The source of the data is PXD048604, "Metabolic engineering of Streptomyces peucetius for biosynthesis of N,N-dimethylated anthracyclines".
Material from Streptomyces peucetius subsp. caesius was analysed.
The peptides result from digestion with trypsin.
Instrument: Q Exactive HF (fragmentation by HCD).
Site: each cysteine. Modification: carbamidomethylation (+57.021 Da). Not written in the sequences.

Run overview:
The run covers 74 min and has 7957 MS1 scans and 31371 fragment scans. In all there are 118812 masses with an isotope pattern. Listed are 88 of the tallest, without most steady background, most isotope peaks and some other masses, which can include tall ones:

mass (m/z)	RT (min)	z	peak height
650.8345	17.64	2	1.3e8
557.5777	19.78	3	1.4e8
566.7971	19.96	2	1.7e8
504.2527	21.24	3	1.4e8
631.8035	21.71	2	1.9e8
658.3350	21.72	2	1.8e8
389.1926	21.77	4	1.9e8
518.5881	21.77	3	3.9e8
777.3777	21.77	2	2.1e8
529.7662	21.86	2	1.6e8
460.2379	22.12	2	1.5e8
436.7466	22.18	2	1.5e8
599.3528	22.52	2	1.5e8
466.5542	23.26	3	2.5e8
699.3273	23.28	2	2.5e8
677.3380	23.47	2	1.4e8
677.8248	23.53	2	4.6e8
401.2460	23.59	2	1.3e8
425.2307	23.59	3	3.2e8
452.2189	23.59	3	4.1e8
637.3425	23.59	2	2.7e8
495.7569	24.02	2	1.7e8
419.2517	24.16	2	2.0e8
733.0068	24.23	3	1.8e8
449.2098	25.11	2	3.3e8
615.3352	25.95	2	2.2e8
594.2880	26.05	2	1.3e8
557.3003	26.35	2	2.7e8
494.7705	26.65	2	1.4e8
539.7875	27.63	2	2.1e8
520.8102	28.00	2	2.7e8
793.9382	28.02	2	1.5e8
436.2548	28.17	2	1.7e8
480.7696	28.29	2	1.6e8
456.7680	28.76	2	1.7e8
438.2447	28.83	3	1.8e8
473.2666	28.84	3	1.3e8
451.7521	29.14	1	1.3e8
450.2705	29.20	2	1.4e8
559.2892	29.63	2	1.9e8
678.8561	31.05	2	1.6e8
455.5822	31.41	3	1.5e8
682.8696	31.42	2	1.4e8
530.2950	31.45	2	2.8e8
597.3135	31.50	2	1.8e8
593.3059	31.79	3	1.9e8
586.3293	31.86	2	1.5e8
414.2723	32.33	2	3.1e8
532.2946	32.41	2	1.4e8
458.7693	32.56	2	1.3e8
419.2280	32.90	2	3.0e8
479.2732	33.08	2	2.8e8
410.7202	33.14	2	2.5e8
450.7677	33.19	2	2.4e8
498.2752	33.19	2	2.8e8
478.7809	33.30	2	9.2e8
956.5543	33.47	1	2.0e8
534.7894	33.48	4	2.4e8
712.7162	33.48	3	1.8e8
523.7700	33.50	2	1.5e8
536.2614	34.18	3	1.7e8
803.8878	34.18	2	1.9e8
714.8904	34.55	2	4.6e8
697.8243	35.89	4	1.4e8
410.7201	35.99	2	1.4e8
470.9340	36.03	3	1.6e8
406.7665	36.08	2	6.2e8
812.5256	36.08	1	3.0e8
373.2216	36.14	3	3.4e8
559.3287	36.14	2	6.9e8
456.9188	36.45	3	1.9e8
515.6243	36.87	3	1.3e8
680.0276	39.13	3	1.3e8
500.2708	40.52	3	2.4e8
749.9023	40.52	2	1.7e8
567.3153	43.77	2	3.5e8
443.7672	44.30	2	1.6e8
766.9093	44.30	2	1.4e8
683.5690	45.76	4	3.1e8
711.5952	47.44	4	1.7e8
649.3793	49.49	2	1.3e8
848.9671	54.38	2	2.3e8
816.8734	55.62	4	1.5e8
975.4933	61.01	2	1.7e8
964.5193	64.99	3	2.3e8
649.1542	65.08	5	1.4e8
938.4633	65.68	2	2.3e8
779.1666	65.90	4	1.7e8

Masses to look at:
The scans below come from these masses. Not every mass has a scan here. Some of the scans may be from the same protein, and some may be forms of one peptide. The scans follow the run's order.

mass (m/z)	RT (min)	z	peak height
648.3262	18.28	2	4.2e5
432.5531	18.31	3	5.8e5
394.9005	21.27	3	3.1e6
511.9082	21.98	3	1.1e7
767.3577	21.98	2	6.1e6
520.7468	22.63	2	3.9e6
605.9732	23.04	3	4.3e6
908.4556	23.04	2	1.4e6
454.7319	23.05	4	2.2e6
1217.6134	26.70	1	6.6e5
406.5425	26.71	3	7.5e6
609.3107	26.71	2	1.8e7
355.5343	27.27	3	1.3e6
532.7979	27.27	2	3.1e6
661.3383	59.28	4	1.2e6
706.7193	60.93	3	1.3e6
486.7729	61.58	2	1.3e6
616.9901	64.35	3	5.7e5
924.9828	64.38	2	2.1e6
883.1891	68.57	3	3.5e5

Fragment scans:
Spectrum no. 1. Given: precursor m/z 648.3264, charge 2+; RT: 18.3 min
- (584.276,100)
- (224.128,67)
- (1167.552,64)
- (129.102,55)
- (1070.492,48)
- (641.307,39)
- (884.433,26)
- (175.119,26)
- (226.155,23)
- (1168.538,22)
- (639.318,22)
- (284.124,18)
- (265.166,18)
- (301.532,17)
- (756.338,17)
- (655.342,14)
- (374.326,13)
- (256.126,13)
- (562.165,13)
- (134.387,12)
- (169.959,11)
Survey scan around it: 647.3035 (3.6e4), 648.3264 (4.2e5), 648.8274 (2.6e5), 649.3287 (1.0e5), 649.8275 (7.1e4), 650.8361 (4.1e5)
Putative peptide: KPGEKDAYTMR, probability 0.99
From: Aminodeoxyfutalosine synthase (mqnE, A0ABY6I9M1)
Annotation:
175.12 y1
641.31 y5
756.34 y6
884.43 y7
1070.49 y9
1167.55 y10
584.28 y10(2+)
226.16 b2
655.34 b6
265.17 b3-H2O
639.32 parent-H2O(2+)
284.12 int PGE

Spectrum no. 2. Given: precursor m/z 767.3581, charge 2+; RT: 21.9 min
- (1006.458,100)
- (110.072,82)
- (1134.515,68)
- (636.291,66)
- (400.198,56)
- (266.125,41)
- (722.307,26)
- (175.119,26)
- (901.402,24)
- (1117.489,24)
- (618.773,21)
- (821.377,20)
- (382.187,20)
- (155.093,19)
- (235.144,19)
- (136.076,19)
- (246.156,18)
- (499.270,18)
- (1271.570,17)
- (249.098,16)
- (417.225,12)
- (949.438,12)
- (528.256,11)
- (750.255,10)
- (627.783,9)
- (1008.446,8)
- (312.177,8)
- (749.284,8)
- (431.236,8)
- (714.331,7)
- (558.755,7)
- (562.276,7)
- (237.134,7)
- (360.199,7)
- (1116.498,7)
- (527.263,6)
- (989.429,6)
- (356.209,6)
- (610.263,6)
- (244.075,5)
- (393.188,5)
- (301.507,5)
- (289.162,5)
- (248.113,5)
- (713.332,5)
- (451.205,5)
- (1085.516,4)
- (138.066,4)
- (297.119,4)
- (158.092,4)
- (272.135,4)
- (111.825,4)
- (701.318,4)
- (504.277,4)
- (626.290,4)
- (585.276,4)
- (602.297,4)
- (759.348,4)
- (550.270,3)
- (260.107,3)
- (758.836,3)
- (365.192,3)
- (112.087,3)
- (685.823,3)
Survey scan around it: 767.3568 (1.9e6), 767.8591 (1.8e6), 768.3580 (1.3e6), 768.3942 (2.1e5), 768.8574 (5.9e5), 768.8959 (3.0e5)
Putative peptide: YVHQGQVCMAANR, probability 0.99
From: Aldehyde dehydrogenase family protein (OGH68_20345, A0ABY6I9A5)
Annotation:
175.12 y1
289.16 y2
360.20 y3
431.24 y4
562.28 y5
722.31 y6
821.38 y7
949.44 y8
1006.46 y9
1134.52 y10
1271.57 y11
636.29 y11(2+)
685.82 y12(2+)
400.20 b3
528.26 b4
585.28 b5
713.33 b6
158.09 y1-NH3
272.14 y2-NH3
989.43 y9-NH3
1117.49 y10-NH3
627.78 y11-NH3(2+)
382.19 b3-H2O
235.14 a2
758.84 parent-NH3(2+)
237.13 int VH
260.11 int VC
266.13 int HQ
365.19 int VHQ
451.21 int HQGQ
110.07 imm. H
112.09 imm. R-NH3
136.08 imm. Y

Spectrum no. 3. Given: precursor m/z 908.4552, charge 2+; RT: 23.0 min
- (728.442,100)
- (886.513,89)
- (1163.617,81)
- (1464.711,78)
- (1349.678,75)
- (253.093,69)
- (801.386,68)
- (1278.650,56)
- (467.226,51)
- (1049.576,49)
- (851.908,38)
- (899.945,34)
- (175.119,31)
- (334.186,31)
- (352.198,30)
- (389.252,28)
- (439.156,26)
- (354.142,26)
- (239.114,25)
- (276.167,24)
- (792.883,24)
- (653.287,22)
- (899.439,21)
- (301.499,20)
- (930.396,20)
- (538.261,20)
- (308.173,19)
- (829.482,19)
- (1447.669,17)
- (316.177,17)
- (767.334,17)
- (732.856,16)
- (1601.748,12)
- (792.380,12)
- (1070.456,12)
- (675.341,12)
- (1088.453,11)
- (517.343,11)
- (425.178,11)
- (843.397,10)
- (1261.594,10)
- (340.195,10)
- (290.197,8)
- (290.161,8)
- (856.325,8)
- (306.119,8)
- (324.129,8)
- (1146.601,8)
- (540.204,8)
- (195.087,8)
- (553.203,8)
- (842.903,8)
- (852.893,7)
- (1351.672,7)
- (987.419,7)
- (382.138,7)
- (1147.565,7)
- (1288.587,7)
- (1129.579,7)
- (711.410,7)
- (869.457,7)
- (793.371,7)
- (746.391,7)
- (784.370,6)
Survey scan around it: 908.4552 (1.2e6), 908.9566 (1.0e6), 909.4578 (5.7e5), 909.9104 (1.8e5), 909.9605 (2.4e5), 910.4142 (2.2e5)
Putative peptide: ITHDADNYGTPNKLTR, probability 0.99
From: Aminodeoxyfutalosine synthase (mqnE, A0ABY6I9M1)
Annotation:
175.12 y1
276.17 y2
389.25 y3
517.34 y4
728.44 y6
829.48 y7
886.51 y8
1049.58 y9
1163.62 y10
1278.65 y11
1349.68 y12
675.34 y12(2+)
1464.71 y13
732.86 y13(2+)
1601.75 y14
801.39 y14(2+)
851.91 y15(2+)
352.20 b3
467.23 b4
538.26 b5
653.29 b6
767.33 b7
930.40 b8
987.42 b9
1088.45 b10
711.41 y6-NH3
1146.60 y10-NH3
1447.67 y13-NH3
792.38 y14-H2O(2+)
792.88 y14-NH3(2+)
842.90 y15-H2O(2+)
843.40 y15-NH3(2+)
334.19 b3-H2O
1070.46 b10-H2O
899.44 parent-H2O(2+)
899.95 parent-NH3(2+)
239.11 int TH
253.09 int HD
324.13 int HDA
354.14 int THD
425.18 int THDA
439.16 int HDAD

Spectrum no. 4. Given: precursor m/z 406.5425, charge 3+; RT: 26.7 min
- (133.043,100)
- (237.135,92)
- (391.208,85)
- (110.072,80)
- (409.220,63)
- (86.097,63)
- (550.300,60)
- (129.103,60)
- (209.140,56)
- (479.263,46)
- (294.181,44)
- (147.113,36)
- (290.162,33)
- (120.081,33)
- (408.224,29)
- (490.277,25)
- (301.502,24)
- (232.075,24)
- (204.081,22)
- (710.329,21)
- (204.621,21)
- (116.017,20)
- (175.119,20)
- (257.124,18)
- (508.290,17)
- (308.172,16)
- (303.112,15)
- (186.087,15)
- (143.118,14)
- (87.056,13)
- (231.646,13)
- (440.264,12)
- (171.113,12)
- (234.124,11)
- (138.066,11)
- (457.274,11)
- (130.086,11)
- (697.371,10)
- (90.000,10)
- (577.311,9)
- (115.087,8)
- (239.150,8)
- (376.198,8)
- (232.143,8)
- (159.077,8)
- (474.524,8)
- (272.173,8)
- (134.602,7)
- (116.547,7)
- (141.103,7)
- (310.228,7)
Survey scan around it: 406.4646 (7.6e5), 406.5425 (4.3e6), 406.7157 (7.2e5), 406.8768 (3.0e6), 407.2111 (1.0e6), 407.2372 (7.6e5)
Putative peptide: HVATVCAANFK, probability 0.99
From: Aldehyde dehydrogenase family protein (OGH68_20345, A0ABY6I9A5)
Annotation:
147.11 y1
294.18 y2
408.22 y3
479.26 y4
550.30 y5
710.33 y6
237.14 b2
308.17 b3
409.22 b4
508.29 b5
129.10 y1-H2O
130.09 y1-NH3
290.16 b3-H2O
391.21 b4-H2O
490.28 b5-H2O
209.14 a2
143.12 int VA-CO
171.11 int VA
186.09 int AN
204.08 int CA-CO
232.08 int CA
257.12 int AAN
303.11 int CAA
87.06 imm. N
110.07 imm. H
120.08 imm. F
133.04 imm. C(cam)

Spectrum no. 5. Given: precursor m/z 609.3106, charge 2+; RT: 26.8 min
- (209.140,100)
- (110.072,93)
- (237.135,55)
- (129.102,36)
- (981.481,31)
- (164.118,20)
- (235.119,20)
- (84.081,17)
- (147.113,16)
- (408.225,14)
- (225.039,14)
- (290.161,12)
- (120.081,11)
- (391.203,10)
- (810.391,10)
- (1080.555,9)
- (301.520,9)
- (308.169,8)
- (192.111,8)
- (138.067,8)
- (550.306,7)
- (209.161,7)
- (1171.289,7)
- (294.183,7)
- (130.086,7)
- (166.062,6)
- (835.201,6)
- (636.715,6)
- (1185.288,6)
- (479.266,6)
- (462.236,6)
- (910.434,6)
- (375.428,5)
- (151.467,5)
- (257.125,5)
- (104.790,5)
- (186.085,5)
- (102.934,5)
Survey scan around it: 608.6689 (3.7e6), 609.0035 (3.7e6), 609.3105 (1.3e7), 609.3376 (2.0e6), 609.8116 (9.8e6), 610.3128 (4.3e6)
The same neutral mass as scan 4, in a different charge state and at about the same time. Shared peaks include scan 4's b2, b3, y1, y2, y3, y4 and y5.
Putative peptide: HVATVCAANFK, probability 0.99
From: Aldehyde dehydrogenase family protein (OGH68_20345, A0ABY6I9A5)
Annotation:
147.11 y1
294.18 y2
408.23 y3
479.27 y4
550.31 y5
910.43 y8
981.48 y9
1080.56 y10
237.14 b2
308.17 b3
810.39 b8
129.10 y1-H2O
130.09 y1-NH3
462.24 y4-NH3
290.16 b3-H2O
391.20 b4-H2O
209.14 a2
257.13 int AAN
84.08 imm. K-NH3
110.07 imm. H
120.08 imm. F

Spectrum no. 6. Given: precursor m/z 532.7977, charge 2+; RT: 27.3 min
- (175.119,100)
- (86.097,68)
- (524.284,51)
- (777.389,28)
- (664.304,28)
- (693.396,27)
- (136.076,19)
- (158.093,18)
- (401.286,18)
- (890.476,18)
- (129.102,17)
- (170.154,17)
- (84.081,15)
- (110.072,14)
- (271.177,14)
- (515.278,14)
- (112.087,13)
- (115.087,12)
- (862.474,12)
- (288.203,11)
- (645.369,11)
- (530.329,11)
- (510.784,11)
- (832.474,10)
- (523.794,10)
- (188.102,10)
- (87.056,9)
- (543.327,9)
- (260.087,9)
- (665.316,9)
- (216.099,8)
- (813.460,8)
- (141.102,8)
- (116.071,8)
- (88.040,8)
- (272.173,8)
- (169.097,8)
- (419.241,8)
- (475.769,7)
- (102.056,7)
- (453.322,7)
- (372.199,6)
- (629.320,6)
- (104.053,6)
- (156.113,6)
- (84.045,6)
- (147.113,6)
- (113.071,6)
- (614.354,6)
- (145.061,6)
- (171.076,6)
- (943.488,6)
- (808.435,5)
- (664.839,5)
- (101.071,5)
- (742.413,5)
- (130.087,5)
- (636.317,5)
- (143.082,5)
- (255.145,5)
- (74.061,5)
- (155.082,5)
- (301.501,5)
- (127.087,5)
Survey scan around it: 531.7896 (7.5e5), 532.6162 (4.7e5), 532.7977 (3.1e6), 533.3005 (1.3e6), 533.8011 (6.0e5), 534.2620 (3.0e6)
Putative peptide: NTRYEIIR, probability 0.99
From: Aminodeoxyfutalosine synthase (mqnE, A0ABY6I9M1)
Annotation:
175.12 y1
288.20 y2
401.29 y3
530.33 y4
693.40 y5
475.77 y7(2+)
216.10 b2
372.20 b3
664.30 b5
777.39 b6
890.48 b7
158.09 y1-NH3
271.18 y2-NH3
832.47 y6-NH3
87.06 a1
188.10 a2
862.47 a7
523.79 parent-H2O(2+)
524.28 parent-NH3(2+)
74.06 imm. T
84.05 imm. E-H2O
86.10 imm. L/I
102.06 imm. E
112.09 imm. R-NH3
136.08 imm. Y

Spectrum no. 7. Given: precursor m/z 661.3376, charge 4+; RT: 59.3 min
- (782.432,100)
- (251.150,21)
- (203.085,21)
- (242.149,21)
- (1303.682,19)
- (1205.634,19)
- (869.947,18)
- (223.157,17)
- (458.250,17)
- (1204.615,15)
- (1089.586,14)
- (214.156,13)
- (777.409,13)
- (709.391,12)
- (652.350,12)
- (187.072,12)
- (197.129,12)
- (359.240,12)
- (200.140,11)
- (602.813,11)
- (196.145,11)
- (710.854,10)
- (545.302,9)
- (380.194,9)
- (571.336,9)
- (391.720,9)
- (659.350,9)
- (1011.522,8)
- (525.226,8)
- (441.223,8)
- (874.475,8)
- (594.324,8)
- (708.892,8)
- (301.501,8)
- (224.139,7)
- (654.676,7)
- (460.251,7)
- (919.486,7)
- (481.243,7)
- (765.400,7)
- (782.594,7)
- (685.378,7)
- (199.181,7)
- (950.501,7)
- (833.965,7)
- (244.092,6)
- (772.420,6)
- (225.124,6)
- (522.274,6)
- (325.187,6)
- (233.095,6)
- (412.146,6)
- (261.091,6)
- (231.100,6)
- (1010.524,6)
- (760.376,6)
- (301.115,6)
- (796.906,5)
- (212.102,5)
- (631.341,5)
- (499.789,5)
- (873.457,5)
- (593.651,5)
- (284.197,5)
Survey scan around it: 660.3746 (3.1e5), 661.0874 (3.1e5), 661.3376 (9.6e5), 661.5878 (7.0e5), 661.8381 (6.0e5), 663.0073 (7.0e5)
Putative peptide: AMEGENLTELHIVN(deam)GLHPNLPWR at M+1, probability 0.90
From: Aminodeoxyfutalosine synthase (mqnE, A0ABY6I9M1)
Annotation:
458.25 y3
571.34 y4
685.38 y5
782.43 y6
391.72 y6(2+)
919.49 y7
460.25 y7(2+)
1089.59 y9
545.30 y9(2+)
1204.62 y10
602.81 y10(2+)
1303.68 y11
652.35 y11(2+)
708.89 y12(2+)
777.41 y13(2+)
833.97 y14(2+)
203.09 b2
441.22 y3-NH3
765.40 y6-NH3
710.85 b13-NH3(2+)
187.07 int EG
212.10 int PN
223.16 int LH-CO
231.10 int TE
233.10 int ME-CO
244.09 int EN
251.15 int LH
261.09 int ME
301.12 int GEN
325.19 int PNL
380.19 int ELH
481.24 int TELH
709.39 y12(2+)+i

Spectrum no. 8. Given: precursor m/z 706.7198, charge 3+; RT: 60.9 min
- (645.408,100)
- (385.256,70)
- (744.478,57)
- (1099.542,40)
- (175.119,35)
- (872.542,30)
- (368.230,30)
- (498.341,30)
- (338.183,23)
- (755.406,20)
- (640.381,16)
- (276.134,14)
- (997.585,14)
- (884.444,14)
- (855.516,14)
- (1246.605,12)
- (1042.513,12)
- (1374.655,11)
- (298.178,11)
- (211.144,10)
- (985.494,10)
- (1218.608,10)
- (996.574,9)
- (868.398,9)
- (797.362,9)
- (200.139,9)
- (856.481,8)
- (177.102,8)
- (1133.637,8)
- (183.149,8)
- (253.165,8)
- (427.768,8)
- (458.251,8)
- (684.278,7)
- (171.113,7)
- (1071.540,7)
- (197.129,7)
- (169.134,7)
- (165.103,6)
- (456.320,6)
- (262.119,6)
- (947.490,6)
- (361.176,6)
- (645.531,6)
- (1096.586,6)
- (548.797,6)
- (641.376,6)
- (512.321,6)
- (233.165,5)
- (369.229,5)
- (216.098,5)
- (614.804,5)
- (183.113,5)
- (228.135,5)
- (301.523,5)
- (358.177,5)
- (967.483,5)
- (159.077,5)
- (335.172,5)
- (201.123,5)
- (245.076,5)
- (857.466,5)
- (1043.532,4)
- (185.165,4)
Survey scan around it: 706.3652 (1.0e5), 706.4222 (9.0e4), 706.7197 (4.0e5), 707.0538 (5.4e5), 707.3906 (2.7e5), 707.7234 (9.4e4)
Putative peptide: LRELQDETGGFQVFIPLR, probability 0.99
From: Aminodeoxyfutalosine synthase (mqnE, A0ABY6I9M1)
Annotation:
175.12 y1
385.26 y3
498.34 y4
645.41 y5
744.48 y6
872.54 y7
1133.64 y10
512.32 b4
640.38 b5
755.41 b6
884.44 b7
985.49 b8
1042.51 b9
1099.54 b10
1246.61 b11
1374.66 b12
368.23 y3-NH3
855.52 y7-NH3
253.17 b2-NH3
967.48 b8-H2O
614.80 b11-H2O(2+)
1071.54 a10
1218.61 a11
159.08 int TG
183.15 int IP-CO
200.14 int QV-CO
211.14 int IP
216.10 int TGG
228.14 int QV
245.08 int DE
262.12 int GGF
276.13 int FQ

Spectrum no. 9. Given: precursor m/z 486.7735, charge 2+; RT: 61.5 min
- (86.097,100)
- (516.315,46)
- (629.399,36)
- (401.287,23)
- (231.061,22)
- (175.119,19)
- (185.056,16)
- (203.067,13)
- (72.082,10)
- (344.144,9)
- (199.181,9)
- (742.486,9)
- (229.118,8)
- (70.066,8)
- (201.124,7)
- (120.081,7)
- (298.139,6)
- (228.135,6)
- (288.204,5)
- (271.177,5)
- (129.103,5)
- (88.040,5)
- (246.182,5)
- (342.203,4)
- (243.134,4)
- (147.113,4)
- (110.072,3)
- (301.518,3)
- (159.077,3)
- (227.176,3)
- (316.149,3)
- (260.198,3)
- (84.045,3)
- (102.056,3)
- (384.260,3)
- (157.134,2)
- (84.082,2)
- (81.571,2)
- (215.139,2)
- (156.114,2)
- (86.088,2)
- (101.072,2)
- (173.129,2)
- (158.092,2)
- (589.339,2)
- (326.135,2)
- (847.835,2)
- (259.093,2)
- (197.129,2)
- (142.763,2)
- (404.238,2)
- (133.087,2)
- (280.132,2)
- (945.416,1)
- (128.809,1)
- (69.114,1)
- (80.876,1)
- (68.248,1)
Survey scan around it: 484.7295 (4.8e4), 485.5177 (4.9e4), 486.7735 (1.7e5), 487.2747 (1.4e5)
Putative peptide: DDLLDLIR, probability 0.99
From: Aminodeoxyfutalosine synthase (mqnE, A0ABY6I9M1)
Annotation:
175.12 y1
288.20 y2
401.29 y3
516.32 y4
629.40 y5
742.49 y6
231.06 b2
344.14 b3
158.09 y1-NH3
271.18 y2-NH3
384.26 y3-NH3
326.14 b3-H2O
88.04 a1
203.07 a2
316.15 a3
199.18 int LL-CO
201.12 int DL-CO
227.18 int LL
229.12 int DL
342.20 int DLL
86.10 imm. L/I

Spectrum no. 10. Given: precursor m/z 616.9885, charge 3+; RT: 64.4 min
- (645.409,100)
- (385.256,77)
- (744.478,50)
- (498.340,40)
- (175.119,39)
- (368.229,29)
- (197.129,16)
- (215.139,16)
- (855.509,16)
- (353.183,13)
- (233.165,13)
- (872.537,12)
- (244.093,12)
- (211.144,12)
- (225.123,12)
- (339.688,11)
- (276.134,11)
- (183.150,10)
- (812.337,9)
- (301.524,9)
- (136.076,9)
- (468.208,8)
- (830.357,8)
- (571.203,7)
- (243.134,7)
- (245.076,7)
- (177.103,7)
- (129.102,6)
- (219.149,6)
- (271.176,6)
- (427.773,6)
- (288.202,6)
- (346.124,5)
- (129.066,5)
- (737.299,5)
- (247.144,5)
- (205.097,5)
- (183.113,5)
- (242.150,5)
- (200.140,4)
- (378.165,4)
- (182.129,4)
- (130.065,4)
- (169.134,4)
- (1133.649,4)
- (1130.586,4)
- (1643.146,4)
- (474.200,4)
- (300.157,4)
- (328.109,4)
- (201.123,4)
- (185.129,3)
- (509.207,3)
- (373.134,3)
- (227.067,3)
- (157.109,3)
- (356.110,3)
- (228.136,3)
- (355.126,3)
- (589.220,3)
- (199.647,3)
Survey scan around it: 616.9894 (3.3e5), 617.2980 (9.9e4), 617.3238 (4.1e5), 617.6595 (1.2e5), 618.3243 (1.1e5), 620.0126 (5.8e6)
Relative to scan 8, the neutral mass is about 269.19 Da lighter. The peaks in common include that scan's y1, y3, y4, y5, y6, y7 and y10. Shifted by that mass: that scan's b4 to 243.13 (b2 here), b10 to 830.36 (b8 here).
Putative peptide: ELQDETGGFQVFIPLR, probability 0.99
From: Aminodeoxyfutalosine synthase (mqnE, A0ABY6I9M1)
Annotation:
175.12 y1
288.20 y2
385.26 y3
498.34 y4
645.41 y5
744.48 y6
872.54 y7
1133.65 y10
243.13 b2
830.36 b8
157.11 y1-H2O
271.18 y2-NH3
368.23 y3-NH3
855.51 y7-NH3
225.12 b2-H2O
353.18 b3-H2O
468.21 b4-H2O
812.34 b8-H2O
215.14 a2
177.10 int GF-CO
183.15 int IP-CO
200.14 int QV-CO
205.10 int GF
211.14 int IP
219.15 int VF-CO
227.07 int DE-H2O
228.14 int QV
242.15 int LQ
244.09 int QD
245.08 int DE
247.14 int VF
276.13 int FQ
346.12 int DET
355.13 int QDE-H2O
373.13 int QDE

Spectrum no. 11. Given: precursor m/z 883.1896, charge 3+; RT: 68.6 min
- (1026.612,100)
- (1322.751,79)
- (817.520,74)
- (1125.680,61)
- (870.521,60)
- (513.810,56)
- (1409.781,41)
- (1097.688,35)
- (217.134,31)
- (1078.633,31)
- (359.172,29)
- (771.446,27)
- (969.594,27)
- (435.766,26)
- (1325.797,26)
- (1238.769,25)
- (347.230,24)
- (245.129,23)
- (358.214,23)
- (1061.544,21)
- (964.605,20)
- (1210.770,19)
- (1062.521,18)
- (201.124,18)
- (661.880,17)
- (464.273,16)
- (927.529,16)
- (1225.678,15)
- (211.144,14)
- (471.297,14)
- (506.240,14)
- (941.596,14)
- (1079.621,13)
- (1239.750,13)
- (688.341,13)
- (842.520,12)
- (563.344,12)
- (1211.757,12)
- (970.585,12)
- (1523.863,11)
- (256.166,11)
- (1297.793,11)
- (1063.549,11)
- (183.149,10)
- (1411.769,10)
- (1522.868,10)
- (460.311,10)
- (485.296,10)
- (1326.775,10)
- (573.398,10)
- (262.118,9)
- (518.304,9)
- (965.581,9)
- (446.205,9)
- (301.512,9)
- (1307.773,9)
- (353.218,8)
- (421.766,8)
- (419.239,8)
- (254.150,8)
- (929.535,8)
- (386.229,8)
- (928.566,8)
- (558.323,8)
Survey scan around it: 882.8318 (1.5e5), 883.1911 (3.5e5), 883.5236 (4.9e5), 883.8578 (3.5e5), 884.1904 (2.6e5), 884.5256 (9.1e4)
Putative peptide: VYRVPVGVVGVISPFNFPFLLSIK, probability 0.99
From: Aldehyde dehydrogenase family protein (OGH68_20345, A0ABY6I9A5)
Annotation:
347.23 y3
460.31 y4
573.40 y5
817.52 y7
1078.63 y9
1322.75 y11
661.88 y11(2+)
1409.78 y12
1522.87 y13
419.24 b3
518.30 b4
771.45 b7
386.23 b7(2+)
870.52 b8
435.77 b8(2+)
969.59 b9
485.30 b9(2+)
1026.61 b10
513.81 b10(2+)
1125.68 b11
563.34 b11(2+)
1238.77 b12
1325.80 b13
245.13 b2-H2O
1307.77 b13-H2O
941.60 a9
1097.69 a11
1210.77 a12
1297.79 a13
201.12 int IS
254.15 int PVG
256.17 int VGV
262.12 int FN
353.22 int VPVG
358.21 int PFL
359.17 int PFN
446.21 int SPFN
471.30 int PFLL
506.24 int PFNF
1523.86 y13+i

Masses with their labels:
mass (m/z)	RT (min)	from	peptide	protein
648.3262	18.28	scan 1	KPGEKDAYTMR	mqnE
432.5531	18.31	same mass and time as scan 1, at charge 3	KPGEKDAYTMR	mqnE
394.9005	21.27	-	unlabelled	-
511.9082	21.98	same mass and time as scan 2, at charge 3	YVHQGQVCMAANR	Aldehyde dehydrogenase family protein (A0ABY6I9A5)
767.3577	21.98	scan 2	YVHQGQVCMAANR	Aldehyde dehydrogenase family protein (A0ABY6I9A5)
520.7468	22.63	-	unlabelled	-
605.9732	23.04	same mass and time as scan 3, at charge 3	ITHDADNYGTPNKLTR	mqnE
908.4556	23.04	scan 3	ITHDADNYGTPNKLTR	mqnE
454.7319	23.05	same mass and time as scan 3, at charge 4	ITHDADNYGTPNKLTR	mqnE
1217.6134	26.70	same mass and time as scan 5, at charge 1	HVATVCAANFK	Aldehyde dehydrogenase family protein (A0ABY6I9A5)
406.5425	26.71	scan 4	HVATVCAANFK	Aldehyde dehydrogenase family protein (A0ABY6I9A5)
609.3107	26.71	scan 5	HVATVCAANFK	Aldehyde dehydrogenase family protein (A0ABY6I9A5)
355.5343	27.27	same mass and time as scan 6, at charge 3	NTRYEIIR	mqnE
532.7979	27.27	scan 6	NTRYEIIR	mqnE
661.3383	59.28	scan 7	AMEGENLTELHIVN(deam)GLHPNLPWR at M+1	mqnE
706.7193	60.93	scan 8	LRELQDETGGFQVFIPLR	mqnE
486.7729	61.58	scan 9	DDLLDLIR	mqnE
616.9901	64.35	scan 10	ELQDETGGFQVFIPLR	mqnE
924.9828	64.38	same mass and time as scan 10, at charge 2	ELQDETGGFQVFIPLR	mqnE
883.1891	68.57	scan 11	VYRVPVGVVGVISPFNFPFLLSIK	Aldehyde dehydrogenase family protein (A0ABY6I9A5)

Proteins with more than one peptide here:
- Scans 1, 3, 6, 7, 8, 9 and 10: 7 peptides of Aminodeoxyfutalosine synthase (mqnE, A0ABY6I9M1). These scans cover residues 78-88, 98-120, 234-251, 329-352 and 362-369 of its 387 residues.
- Scans 2, 4, 5 and 11: 3 peptides of Aldehyde dehydrogenase family protein (OGH68_20345, A0ABY6I9A5). These scans cover residues 139-162, 238-248 and 280-292 of its 485 residues.